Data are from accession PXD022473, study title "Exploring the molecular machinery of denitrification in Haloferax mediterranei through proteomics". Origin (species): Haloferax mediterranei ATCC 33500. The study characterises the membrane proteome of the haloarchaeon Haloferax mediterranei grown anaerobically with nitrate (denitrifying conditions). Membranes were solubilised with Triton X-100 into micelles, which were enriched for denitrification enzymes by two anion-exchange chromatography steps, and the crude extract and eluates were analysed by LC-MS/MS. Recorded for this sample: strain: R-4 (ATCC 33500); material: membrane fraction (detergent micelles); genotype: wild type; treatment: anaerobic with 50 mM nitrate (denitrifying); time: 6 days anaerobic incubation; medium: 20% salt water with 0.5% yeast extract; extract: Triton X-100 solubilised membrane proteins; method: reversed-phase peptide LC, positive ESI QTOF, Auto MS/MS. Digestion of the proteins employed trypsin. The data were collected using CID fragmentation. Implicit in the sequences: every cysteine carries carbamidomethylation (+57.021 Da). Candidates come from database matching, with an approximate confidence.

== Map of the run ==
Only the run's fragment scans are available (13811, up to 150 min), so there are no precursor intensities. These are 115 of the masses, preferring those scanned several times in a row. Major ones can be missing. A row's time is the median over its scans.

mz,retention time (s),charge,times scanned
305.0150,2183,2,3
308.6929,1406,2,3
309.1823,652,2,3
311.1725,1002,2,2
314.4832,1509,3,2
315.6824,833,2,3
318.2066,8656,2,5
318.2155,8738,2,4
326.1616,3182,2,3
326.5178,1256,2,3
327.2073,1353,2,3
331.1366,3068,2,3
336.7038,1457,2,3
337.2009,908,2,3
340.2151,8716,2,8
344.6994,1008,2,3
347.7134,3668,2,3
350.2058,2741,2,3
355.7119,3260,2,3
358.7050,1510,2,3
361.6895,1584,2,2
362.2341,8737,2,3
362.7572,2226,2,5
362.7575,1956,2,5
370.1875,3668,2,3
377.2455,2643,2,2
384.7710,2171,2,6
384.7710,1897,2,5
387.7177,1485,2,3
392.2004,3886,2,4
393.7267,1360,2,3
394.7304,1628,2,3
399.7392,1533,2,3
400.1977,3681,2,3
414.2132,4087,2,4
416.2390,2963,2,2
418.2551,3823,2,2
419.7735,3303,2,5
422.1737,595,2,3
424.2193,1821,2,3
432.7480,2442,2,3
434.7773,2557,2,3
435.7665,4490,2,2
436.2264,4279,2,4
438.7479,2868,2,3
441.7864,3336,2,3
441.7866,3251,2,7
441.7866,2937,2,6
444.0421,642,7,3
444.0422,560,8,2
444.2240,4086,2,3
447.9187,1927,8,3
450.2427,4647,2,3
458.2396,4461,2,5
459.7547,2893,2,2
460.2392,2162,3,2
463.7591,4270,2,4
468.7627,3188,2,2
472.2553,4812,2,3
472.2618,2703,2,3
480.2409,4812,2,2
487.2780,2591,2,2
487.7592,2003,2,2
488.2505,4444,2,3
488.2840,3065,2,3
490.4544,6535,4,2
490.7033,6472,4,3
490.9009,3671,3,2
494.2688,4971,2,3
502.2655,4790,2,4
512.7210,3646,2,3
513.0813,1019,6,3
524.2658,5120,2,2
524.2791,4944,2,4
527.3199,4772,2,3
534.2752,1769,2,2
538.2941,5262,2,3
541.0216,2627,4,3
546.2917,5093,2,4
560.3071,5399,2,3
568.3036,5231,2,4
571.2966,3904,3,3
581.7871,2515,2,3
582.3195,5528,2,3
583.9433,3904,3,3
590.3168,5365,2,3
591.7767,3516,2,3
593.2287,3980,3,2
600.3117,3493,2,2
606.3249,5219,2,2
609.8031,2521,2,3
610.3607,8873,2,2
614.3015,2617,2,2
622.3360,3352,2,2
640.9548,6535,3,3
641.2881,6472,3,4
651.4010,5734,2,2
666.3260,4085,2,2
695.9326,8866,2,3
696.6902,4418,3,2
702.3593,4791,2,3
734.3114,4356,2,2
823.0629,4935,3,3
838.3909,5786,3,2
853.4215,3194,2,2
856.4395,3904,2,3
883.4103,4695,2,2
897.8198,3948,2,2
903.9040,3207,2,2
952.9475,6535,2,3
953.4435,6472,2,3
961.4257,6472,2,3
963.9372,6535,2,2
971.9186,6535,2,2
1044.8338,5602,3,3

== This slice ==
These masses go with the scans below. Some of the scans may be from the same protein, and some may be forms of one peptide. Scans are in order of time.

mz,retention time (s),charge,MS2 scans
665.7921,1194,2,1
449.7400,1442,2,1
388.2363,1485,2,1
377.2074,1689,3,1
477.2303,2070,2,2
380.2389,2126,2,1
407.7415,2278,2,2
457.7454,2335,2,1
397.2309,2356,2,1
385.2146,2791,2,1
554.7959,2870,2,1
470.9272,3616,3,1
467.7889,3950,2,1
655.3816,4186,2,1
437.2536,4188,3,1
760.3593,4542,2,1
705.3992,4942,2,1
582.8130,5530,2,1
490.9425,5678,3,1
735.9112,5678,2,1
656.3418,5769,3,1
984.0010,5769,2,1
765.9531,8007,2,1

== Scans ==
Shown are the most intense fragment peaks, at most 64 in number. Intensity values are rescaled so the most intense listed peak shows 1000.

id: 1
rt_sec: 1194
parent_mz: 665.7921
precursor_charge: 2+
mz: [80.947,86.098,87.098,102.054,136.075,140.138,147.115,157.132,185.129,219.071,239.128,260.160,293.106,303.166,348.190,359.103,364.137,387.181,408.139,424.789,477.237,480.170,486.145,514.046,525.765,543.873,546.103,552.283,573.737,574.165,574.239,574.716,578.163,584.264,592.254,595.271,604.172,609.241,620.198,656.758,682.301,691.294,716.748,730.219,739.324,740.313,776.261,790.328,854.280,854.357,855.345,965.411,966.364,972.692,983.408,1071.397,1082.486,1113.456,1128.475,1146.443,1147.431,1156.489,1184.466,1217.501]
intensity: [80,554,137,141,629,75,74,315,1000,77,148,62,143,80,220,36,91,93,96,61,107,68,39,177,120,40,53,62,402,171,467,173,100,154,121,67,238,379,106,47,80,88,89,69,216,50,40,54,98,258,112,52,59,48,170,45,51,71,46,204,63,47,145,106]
Top candidate: IAYEDGSEM(ox)TAK - firm
From: Uncharacterized protein (HFX_2289, I3R6W6)
Annotation:
147.12: y1
595.27: y5
682.30: y6
739.32: y7
854.36: y8
983.41: y9
1146.44: y10
573.74: y10++
1217.50: y11
185.13: b2
348.19: b3
477.24: b4
592.25: b5
1113.46: b10
1184.47: b11
966.36: y9-NH3
157.13: a2
1156.49: a11
408.14: internal-YED
86.10: immonium L/I
102.05: immonium E
136.08: immonium Y
574.24: y10++ isotope

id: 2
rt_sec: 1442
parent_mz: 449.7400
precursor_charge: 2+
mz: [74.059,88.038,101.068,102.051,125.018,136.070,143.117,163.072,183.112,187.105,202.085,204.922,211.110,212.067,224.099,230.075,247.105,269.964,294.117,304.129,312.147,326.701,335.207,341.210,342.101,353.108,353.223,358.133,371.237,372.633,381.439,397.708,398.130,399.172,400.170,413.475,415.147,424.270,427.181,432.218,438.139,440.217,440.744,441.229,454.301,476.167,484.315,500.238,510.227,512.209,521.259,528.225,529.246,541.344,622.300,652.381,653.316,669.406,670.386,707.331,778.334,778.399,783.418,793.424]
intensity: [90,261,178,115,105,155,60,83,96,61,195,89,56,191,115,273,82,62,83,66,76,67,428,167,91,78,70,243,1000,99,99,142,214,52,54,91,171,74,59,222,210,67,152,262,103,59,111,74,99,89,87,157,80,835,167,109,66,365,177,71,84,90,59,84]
Top candidate: DNQGIPVR - good
From: Elongation factor 2 (tef2, I3R1H0)
Annotation:
371.24: y3
484.32: y4
541.34: y5
669.41: y6
335.21: y6++
230.08: b2
358.13: b3
415.15: b4
652.38: y6-NH3
212.07: b2-H2O
398.13: b4-NH3
510.23: b5-H2O
707.33: b7-NH3
88.04: a1
202.09: a2
440.74: p-H2O++
441.23: p-NH3++

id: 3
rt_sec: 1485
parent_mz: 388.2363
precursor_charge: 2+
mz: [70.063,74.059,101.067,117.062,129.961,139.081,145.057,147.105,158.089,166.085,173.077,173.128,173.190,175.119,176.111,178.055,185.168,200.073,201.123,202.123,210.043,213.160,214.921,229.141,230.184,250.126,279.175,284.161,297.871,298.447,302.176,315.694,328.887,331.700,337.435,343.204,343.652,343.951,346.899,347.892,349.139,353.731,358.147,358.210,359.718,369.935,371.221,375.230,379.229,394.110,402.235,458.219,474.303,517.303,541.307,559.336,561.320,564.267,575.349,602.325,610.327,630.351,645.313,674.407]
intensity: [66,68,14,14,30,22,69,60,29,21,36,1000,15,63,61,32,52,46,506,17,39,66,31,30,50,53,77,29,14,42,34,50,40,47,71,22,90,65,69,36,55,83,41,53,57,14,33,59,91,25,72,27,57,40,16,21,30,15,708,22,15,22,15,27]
Top candidate: TVTVTVR - good
From: PGF-CTERM sorting domain-containing protein (HFX_2132, I3R6G2)
Annotation:
175.12: y1
375.23: y3
474.30: y4
575.35: y5
674.41: y6
201.12: b2
302.18: b3
358.21: y3-NH3
229.14: y4-NH3++
279.18: y5-H2O++
284.16: b3-H2O
74.06: a1
173.13: a2
379.23: p-H2O++

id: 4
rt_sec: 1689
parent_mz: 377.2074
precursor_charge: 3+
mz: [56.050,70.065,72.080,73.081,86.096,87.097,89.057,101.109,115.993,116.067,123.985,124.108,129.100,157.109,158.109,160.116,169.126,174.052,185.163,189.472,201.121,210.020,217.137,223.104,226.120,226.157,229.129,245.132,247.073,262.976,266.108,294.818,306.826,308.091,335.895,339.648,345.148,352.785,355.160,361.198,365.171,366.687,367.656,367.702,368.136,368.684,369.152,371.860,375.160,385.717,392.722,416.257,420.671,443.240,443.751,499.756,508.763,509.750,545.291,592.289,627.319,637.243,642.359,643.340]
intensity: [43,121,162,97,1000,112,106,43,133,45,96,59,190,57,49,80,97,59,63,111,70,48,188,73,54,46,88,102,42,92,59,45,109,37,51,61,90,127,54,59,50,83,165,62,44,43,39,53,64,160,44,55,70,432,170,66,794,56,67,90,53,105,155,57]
Top candidate: LMDKPEQIR - fair
From: Elongation factor 2 (tef2, I3R1H0), if the peptide is right
Annotation:
416.26: y3
642.36: y5
443.24: y7++
508.76: y8++
245.13: b2
157.11: y1-H2O
499.76: y8-H2O++
217.14: a2
247.07: internal-MD
355.16: internal-PEQ
70.07: immonium P
86.10: immonium L/I

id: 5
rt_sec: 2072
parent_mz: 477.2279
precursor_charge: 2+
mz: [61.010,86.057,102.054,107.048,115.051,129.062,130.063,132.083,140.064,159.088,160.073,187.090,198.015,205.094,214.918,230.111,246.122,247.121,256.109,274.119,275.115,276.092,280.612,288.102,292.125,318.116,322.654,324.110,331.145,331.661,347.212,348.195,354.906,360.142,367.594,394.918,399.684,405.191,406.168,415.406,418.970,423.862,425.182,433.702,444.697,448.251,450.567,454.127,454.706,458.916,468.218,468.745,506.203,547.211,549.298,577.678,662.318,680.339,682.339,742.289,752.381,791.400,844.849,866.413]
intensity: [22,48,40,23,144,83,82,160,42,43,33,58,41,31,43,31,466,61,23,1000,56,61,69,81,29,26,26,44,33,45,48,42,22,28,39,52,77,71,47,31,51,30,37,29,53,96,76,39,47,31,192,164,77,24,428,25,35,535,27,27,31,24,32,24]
Top candidate: SWMTTATR - good
From: Uncharacterized protein (HFX_2289, I3R6W6)
Annotation:
448.25: y4
549.30: y5
680.34: y6
866.41: y7
274.12: b2
506.20: b4
662.32: y6-H2O
256.11: b2-H2O
246.12: a2
468.22: p-H2O++

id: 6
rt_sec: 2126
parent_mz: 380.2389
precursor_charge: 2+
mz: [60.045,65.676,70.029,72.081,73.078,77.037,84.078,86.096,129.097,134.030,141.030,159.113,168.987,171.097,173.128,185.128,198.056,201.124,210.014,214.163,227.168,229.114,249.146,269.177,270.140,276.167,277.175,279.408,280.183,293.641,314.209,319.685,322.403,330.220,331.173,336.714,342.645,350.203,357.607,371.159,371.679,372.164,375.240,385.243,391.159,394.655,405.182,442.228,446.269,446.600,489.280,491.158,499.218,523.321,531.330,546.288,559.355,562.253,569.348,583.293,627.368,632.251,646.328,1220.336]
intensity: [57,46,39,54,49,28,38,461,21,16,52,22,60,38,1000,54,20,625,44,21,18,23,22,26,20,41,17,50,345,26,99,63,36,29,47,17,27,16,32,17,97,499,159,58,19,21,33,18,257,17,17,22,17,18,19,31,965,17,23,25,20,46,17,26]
Top candidate: SIIAVTR - fair
From: Phosphonate ABC transporter permease (phnE, I3R6I5), if the peptide is right
Annotation:
276.17: y2
375.24: y3
446.27: y4
559.36: y5
280.18: y5++
201.12: b2
314.21: b3
385.24: b4
60.05: a1
173.13: a2
185.13: internal-IA
72.08: immonium V
86.10: immonium L/I

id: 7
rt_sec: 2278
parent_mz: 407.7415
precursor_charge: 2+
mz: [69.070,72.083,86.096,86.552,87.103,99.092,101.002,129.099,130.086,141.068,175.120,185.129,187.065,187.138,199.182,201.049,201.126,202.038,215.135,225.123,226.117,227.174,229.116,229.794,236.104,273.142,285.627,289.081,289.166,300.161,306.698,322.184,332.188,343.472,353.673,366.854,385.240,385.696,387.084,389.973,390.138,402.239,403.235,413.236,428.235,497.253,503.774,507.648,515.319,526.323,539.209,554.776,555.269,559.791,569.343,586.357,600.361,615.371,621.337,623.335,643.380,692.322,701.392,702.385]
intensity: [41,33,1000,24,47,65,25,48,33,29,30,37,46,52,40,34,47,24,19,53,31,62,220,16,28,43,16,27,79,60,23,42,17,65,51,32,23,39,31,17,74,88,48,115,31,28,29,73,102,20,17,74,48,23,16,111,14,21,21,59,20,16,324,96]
Top candidate: ALDLLNR - fair
From: Glycosyl transferase family 1 (gtr-4, I3R3T3), if the peptide is right
Annotation:
175.12: y1
289.17: y2
402.24: y3
185.13: b2
300.16: b3
413.24: b4
526.32: b5
623.34: b6-NH3
86.10: immonium L/I

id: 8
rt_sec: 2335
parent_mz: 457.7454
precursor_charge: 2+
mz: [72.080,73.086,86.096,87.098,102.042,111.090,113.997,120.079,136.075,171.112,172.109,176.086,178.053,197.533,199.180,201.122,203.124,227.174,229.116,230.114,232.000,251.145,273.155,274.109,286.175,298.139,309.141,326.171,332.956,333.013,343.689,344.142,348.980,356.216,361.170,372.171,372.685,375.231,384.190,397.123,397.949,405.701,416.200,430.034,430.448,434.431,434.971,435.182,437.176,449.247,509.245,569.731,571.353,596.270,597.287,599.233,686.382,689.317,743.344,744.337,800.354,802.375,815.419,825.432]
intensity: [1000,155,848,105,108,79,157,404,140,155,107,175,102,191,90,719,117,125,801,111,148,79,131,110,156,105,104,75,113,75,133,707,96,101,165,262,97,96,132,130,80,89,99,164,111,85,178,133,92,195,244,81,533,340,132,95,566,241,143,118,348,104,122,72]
Top candidate: VEDPVSLR - fair
From: Potassium channel protein (pchB, I3R1Q8), if the peptide is right
Annotation:
375.23: y3
571.35: y5
286.18: y5++
686.38: y6
343.69: y6++
815.42: y7
229.12: b2
344.14: b3
201.12: a2
72.08: immonium V
86.10: immonium L/I
87.10: immonium L/I isotope

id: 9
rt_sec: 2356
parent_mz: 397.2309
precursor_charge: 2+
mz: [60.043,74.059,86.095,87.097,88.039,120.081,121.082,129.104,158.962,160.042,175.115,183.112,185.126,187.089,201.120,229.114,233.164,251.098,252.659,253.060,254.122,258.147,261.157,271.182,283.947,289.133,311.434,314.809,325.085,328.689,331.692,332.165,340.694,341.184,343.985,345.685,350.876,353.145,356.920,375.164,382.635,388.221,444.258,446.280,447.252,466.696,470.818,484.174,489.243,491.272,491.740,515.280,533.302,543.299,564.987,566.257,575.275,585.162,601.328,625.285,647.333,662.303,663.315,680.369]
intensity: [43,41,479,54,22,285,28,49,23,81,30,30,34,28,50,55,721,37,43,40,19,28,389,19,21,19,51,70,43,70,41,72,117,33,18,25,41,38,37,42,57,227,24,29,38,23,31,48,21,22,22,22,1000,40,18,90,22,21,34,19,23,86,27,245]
Top candidate: LFSGTIR - tentative
From: Elongation factor 2 (tef2, I3R1H0), if the peptide is right
Annotation:
446.28: y4
533.30: y5
680.37: y6
340.69: y6++
261.16: b2
258.15: y5-H2O++
601.33: b6-H2O
233.16: a2
388.22: p-H2O++
60.04: immonium S
74.06: immonium T
86.10: immonium L/I
120.08: immonium F
121.08: immonium F isotope

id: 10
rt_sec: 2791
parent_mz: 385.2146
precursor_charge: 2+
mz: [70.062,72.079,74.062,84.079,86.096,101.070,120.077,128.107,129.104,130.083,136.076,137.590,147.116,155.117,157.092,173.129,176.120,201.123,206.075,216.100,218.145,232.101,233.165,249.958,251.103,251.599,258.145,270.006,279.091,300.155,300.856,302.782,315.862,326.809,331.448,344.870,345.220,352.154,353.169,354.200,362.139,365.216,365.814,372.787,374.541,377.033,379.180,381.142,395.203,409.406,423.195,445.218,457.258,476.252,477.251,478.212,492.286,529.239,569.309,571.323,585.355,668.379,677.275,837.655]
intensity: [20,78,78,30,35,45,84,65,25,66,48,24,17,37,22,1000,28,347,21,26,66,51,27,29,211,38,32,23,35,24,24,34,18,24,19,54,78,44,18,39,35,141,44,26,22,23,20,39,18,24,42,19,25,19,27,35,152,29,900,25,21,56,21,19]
Top candidate: TVGFFAK - good
From: Phosphonate ABC transporter permease (phnE, I3R6I5)
Annotation:
365.22: y3
569.31: y5
668.38: y6
201.12: b2
258.15: b3
129.10: y1-H2O
173.13: a2
72.08: immonium V

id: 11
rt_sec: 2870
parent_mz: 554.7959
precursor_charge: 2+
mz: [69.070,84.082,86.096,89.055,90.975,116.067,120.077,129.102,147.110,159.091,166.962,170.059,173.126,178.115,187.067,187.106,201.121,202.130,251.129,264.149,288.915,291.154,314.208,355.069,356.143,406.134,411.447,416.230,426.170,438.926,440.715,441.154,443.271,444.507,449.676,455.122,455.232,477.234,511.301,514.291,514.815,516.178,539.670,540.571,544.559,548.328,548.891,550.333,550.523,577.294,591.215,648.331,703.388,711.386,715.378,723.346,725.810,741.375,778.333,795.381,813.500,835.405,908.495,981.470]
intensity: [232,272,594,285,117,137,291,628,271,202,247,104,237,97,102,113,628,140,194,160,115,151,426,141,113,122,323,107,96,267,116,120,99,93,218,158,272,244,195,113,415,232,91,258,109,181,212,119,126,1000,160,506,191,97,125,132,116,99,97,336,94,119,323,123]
Top candidate: SLIFAGGTASGK - tentative
From: Type II secretion system protein (virB11, I3R3D8), if the peptide is right
Annotation:
577.29: y7
648.33: y8
201.12: b2
314.21: b3
129.10: y1-H2O
187.11: y2-NH3
443.27: b4-H2O
173.13: a2
86.10: immonium L/I

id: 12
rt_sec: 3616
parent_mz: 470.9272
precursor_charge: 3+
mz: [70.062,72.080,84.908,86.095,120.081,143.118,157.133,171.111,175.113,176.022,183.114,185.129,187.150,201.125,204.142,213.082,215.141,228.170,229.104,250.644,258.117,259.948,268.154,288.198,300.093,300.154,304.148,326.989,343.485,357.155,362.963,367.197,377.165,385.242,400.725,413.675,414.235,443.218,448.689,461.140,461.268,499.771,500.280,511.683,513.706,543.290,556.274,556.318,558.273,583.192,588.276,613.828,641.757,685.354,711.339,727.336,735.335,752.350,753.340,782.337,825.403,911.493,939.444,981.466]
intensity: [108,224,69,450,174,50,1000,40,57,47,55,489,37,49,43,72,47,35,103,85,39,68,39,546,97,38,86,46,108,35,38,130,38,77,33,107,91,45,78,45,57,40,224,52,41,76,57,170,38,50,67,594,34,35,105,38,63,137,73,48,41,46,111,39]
Top candidate: ALDLLNRDPDLR - good
From: Glycosyl transferase family 1 (gtr-4, I3R3T3)
Annotation:
288.20: y2
500.28: y4
250.64: y4++
499.77: y8++
556.32: y9++
613.83: y10++
185.13: b2
300.15: b3
911.49: b8
157.13: a2
70.06: immonium P
86.10: immonium L/I

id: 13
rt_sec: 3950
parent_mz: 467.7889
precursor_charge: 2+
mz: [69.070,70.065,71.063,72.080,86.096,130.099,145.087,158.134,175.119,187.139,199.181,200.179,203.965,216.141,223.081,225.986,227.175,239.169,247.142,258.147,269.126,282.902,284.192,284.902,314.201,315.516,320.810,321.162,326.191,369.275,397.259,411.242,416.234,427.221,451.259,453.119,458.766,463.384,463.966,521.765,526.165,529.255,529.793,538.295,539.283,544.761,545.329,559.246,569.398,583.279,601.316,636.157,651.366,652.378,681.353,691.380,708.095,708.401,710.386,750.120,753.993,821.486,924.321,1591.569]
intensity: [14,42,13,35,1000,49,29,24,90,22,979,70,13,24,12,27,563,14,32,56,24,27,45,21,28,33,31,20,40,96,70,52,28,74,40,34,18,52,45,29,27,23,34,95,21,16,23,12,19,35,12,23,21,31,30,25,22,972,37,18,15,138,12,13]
Top candidate: IIGLSIYR - firm
From: Phosphonate ABC transporter permease (phnE, I3R6I5)
Annotation:
175.12: y1
451.26: y3
538.30: y4
651.37: y5
326.19: y5++
708.40: y6
821.49: y7
411.24: y7++
227.18: b2
284.19: b3
321.16: y2-NH3
691.38: y6-NH3
199.18: a2
86.10: immonium L/I

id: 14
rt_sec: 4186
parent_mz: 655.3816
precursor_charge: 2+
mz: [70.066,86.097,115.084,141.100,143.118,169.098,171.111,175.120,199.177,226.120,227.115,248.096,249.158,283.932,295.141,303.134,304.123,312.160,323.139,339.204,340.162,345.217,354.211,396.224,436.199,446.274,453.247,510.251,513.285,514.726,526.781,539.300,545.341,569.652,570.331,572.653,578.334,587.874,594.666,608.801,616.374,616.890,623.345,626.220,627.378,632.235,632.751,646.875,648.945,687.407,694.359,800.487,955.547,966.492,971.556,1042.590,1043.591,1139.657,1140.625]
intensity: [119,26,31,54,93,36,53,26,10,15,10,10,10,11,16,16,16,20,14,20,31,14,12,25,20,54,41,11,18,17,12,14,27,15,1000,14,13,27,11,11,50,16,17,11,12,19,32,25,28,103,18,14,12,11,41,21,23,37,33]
Top candidate: GIPAGNIAAVTGLR - firm
From: Elongation factor 2 (tef2, I3R1H0)
Annotation:
175.12: y1
446.27: y4
545.34: y5
616.37: y6
687.41: y7
800.49: y8
971.56: y10
1042.59: y11
1139.66: y12
570.33: y12++
171.11: b2
339.20: b4
396.22: b5
623.35: b7
513.29: y11-NH3++
143.12: a2
646.88: p-NH3++
141.10: internal-PA-CO
169.10: internal-PA
226.12: internal-PAG
340.16: internal-PAGN
453.25: internal-PAGNI
70.07: immonium P
86.10: immonium L/I
1043.59: y11 isotope

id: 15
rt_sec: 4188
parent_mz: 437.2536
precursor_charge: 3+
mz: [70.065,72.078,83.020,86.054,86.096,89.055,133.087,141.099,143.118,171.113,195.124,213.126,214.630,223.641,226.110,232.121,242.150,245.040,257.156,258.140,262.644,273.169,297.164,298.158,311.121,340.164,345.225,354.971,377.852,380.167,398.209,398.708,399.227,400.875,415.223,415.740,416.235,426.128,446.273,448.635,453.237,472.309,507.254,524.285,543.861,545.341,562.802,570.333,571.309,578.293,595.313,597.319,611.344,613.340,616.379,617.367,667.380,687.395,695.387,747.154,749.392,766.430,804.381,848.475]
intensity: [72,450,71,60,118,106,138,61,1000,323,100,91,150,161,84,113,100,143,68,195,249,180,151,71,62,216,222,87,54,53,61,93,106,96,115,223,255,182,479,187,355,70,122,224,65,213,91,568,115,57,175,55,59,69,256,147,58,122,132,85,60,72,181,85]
The same neutral mass as scan 14, at another charge and at about the same time. The peaks in common include that scan's b2, y4, y5, y6 and y12++.
Top candidate: GIPAGNIAAVTGLR - good
From: Elongation factor 2 (tef2, I3R1H0)
Annotation:
345.23: y3
446.27: y4
223.64: y4++
545.34: y5
616.38: y6
570.33: y12++
171.11: b2
143.12: a2
242.15: internal-AAV
340.16: internal-PAGN
524.29: internal-PAGNIA
70.07: immonium P
86.10: immonium L/I

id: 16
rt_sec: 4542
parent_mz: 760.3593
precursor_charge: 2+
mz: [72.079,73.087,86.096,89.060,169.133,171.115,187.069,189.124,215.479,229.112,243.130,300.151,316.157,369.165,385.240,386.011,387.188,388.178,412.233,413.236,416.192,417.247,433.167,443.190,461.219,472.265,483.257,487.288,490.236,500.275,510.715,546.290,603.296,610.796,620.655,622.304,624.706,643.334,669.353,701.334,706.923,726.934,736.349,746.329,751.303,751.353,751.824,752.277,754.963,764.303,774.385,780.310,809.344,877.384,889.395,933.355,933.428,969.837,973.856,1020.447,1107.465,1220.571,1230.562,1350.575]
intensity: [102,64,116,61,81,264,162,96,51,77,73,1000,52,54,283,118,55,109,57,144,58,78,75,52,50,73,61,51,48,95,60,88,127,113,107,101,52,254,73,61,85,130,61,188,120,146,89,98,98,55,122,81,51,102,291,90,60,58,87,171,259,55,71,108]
Top candidate: LGEISMDMPELER - firm
From: Elongation factor 2 (tef2, I3R1H0)
Annotation:
417.25: y3
546.29: y4
643.33: y5
774.39: y6
889.40: y7
1020.45: y8
1107.47: y9
1220.57: y10
610.80: y10++
171.12: b2
300.15: b3
413.24: b4
500.28: b5
746.33: b7
877.38: b8
751.35: p-H2O++
387.19: internal-GEIS
86.10: immonium L/I

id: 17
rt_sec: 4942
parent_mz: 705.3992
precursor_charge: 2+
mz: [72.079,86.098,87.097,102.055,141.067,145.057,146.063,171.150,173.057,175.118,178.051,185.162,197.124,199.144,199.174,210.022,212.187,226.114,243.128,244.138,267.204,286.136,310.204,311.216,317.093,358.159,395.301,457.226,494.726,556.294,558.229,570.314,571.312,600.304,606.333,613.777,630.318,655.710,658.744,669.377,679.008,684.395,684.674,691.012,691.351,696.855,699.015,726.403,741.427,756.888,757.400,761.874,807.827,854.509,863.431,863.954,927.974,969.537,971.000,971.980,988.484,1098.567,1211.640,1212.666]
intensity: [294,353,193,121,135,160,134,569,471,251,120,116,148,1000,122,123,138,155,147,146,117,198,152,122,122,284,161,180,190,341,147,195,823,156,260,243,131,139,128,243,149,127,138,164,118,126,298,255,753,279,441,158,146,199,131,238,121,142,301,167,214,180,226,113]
Top candidate: VVIEDIGLPDAIR - firm
From: Potassium channel protein (pchB, I3R1Q8)
Annotation:
175.12: y1
571.31: y5
684.40: y6
741.43: y7
854.51: y8
969.54: y9
1098.57: y10
1211.64: y11
606.33: y11++
199.14: b2
556.29: b5
669.38: b6
726.40: b7
171.15: a2
286.14: internal-DIG
358.16: internal-IED
457.23: internal-VIED
72.08: immonium V
86.10: immonium L/I
102.06: immonium E

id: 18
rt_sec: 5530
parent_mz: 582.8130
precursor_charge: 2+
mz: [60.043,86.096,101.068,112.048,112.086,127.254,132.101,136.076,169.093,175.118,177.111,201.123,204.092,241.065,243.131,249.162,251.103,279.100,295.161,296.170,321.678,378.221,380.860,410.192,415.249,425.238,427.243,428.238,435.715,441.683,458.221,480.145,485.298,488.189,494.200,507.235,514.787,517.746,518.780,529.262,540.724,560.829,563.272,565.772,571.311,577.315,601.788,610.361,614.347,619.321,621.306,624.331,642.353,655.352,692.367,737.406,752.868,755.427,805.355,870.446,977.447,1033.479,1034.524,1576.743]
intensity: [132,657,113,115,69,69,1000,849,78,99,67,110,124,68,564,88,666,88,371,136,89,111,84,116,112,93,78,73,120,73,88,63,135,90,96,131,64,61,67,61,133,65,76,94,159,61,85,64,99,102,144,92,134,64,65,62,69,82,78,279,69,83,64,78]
Top candidate: LELSQAIDYI - good
From: Elongation factor 2 (tef2, I3R1H0)
Annotation:
132.10: y1
295.16: y2
410.19: y3
243.13: b2
571.31: b5
642.35: b6
755.43: b7
870.45: b8
1034.52: y9-NH3
425.24: b4-H2O
624.33: b6-H2O
737.41: b7-H2O
614.35: a6
201.12: internal-LS
458.22: internal-ELSQ
60.04: immonium S
86.10: immonium L/I
136.08: immonium Y

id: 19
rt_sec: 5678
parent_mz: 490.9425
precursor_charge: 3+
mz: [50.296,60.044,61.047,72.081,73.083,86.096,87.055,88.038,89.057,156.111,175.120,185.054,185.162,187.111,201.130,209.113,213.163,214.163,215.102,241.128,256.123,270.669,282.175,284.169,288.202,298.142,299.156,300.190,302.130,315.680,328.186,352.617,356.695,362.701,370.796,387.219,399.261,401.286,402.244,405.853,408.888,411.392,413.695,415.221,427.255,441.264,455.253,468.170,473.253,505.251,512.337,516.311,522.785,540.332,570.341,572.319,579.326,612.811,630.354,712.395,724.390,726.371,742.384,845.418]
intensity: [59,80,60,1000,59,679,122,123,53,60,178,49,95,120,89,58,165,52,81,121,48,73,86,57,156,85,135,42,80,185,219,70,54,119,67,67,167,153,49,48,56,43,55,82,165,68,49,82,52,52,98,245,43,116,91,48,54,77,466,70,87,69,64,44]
Top candidate: LVDVISDVNDLIR - firm
From: Elongation factor 2 (tef2, I3R1H0)
Annotation:
175.12: y1
288.20: y2
401.29: y3
516.31: y4
630.35: y5
315.68: y5++
522.79: y9++
572.32: y10++
213.16: b2
328.19: b3
427.26: b4
540.33: b5
742.38: b7
712.40: y6-NH3
356.70: y6-NH3++
724.39: b7-H2O
185.16: a2
300.19: a3
399.26: a4
215.10: internal-VD
60.04: immonium S
72.08: immonium V
86.10: immonium L/I
87.06: immonium N
88.04: immonium D
73.08: immonium V isotope

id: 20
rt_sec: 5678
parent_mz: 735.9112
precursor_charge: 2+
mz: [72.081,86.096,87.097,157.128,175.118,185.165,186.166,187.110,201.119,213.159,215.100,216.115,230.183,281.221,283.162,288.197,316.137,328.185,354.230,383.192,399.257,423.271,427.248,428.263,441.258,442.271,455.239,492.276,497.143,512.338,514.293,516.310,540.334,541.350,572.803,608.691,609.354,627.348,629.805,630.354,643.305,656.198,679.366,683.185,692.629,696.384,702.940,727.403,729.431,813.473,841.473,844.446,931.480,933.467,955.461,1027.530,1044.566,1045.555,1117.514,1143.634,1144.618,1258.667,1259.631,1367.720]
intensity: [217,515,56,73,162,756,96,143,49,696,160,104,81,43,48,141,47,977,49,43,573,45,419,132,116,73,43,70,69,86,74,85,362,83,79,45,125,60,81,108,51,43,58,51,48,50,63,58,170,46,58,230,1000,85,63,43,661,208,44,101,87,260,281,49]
Same neutral mass as scan 19, at another charge and at about the same time. Recurring here: that scan's b2, b3, b4, b5, y1, y4 and y5.
Top candidate: LVDVISDVNDLIR - firm
From: Elongation factor 2 (tef2, I3R1H0)
Annotation:
175.12: y1
516.31: y4
630.35: y5
729.43: y6
844.45: y7
931.48: y8
1044.57: y9
1143.63: y10
1258.67: y11
679.37: y12++
213.16: b2
328.19: b3
427.25: b4
540.33: b5
841.47: b8
1027.53: y9-NH3
609.35: b6-H2O
185.17: a2
399.26: a4
512.34: a5
813.47: a8
727.40: p-NH3++
215.10: internal-VD
72.08: immonium V
86.10: immonium L/I
186.17: a2 isotope

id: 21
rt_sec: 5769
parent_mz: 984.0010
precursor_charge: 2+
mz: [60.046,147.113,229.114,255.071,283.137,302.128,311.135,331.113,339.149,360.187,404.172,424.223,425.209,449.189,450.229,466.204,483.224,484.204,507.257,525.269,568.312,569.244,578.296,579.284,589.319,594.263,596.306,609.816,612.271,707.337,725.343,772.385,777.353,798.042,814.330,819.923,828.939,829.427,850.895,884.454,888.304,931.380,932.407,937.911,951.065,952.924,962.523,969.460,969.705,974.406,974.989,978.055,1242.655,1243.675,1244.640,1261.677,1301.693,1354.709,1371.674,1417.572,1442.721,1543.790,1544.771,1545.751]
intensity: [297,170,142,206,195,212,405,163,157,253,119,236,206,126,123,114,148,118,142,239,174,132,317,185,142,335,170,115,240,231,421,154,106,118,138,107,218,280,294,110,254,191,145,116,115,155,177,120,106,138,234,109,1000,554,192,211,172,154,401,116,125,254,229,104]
Top candidate: FYITAEPLSQDIVDDIK - good
From: Elongation factor 2 (tef2, I3R1H0)
Annotation:
147.11: y1
589.32: y5
1242.66: y11
1371.67: y12
1442.72: y13
1543.79: y14
772.39: y14++
828.94: y15++
311.14: b2
424.22: b3
525.27: b4
596.31: b5
725.34: b6
819.92: y15-H2O++
507.26: b4-H2O
578.30: b5-H2O
707.34: b6-H2O
568.31: a5
974.99: p-H2O++

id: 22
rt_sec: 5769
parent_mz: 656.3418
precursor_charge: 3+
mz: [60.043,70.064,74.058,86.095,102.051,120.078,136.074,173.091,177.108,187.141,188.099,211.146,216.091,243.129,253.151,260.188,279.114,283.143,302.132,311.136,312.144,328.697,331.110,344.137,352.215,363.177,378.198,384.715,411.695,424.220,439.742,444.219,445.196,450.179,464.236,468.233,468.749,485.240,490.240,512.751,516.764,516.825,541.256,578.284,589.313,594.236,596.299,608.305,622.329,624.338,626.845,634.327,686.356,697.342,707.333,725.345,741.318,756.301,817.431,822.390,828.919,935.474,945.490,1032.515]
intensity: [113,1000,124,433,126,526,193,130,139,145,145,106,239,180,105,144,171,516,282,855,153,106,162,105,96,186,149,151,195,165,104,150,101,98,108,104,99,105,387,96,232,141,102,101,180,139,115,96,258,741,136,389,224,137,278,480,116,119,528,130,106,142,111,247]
Same neutral mass as scan 21, at another charge and at about the same time. The peaks in common include that scan's b2, b3, b5, b6, y5 and y15++.
Top candidate: FYITAEPLSQDIVDDIK - good
From: Elongation factor 2 (tef2, I3R1H0)
Annotation:
490.24: y4
589.31: y5
817.43: y7
945.49: y8
1032.52: y9
516.76: y9++
686.36: y12++
828.92: y15++
311.14: b2
424.22: b3
596.30: b5
725.35: b6
822.39: b7
935.47: b8
464.24: y8-H2O++
578.28: b5-H2O
707.33: b6-H2O
283.14: a2
173.09: internal-TA
302.13: internal-TAE
378.20: internal-YIT
541.26: internal-PLSQD
60.04: immonium S
70.06: immonium P
86.10: immonium L/I
120.08: immonium F
136.07: immonium Y

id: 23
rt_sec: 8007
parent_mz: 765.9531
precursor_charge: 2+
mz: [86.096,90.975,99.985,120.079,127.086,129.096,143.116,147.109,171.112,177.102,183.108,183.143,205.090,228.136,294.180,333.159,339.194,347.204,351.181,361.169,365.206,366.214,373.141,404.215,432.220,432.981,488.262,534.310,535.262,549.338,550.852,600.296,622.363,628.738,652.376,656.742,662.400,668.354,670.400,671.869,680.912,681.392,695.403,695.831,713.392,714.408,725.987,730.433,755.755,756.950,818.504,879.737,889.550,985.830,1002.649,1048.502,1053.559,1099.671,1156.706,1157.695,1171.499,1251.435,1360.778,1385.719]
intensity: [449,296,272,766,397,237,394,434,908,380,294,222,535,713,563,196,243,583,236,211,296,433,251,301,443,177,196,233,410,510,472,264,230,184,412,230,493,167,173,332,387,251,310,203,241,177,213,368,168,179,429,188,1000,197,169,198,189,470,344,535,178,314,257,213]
Top candidate: AVGFGPLAGVLALAFK - firm
From: Phosphonate ABC transporter permease (phnE, I3R6I5)
Annotation:
294.18: y2
549.34: y5
818.50: y8
889.55: y9
1002.65: y10
1099.67: y11
1156.71: y12
1360.78: y14
680.91: y14++
730.43: y15++
171.11: b2
228.14: b3
432.22: b5
713.39: b8
347.20: y3-H2O
143.12: a2
756.95: p-H2O++
86.10: immonium L/I
120.08: immonium F

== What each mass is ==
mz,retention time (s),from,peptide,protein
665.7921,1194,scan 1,IAYEDGSEM(ox)TAK,Uncharacterized protein (I3R6W6)
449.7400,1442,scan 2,DNQGIPVR,tef2
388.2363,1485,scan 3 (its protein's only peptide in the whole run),TVTVTVR,PGF-CTERM sorting domain-containing protein (I3R6G2) (rests on one peptide)
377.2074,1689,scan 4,LMDKPEQIR (uncertain),"tef2, if the peptide is right"
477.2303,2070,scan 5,SWMTTATR,Uncharacterized protein (I3R6W6)
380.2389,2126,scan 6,SIIAVTR (uncertain),"phnE, if the peptide is right"
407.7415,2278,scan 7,ALDLLNR (uncertain),"gtr-4, if the peptide is right"
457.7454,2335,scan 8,VEDPVSLR (uncertain),"pchB, if the peptide is right"
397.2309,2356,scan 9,LFSGTIR (only a guess),"tef2, if the peptide is right"
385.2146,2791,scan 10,TVGFFAK,phnE
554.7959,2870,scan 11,SLIFAGGTASGK (uncertain),"virB11, if the peptide is right"
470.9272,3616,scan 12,ALDLLNRDPDLR,gtr-4
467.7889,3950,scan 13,IIGLSIYR,phnE
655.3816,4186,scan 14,GIPAGNIAAVTGLR,tef2
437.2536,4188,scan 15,GIPAGNIAAVTGLR,tef2
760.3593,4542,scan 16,LGEISMDMPELER,tef2
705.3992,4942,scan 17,VVIEDIGLPDAIR,pchB
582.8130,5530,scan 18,LELSQAIDYI,tef2
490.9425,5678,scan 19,LVDVISDVNDLIR,tef2
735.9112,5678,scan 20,LVDVISDVNDLIR,tef2
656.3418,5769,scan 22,FYITAEPLSQDIVDDIK,tef2
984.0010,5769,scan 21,FYITAEPLSQDIVDDIK,tef2
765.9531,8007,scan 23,AVGFGPLAGVLALAFK,phnE

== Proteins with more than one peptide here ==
- Scans 1 and 5: 2 peptides of Uncharacterized protein (HFX_2289, I3R6W6). These scans cover residues 27-46 of its 68 residues.
- Scans 2, 14, 15, 16, 18, 19, 20, 21 and 22: 6 peptides of Elongation factor 2 (tef2, I3R1H0). These scans cover residues 168-180, 351-364, 450-457, 487-516 and 718-727 of its 727 residues. Scans 4 and 9 may belong here too.
- Scans 10, 13 and 23: 3 peptides of Phosphonate ABC transporter permease (phnE, I3R6I5). These scans cover residues 140-162 and 202-209 of its 270 residues. Scan 6 may belong here too.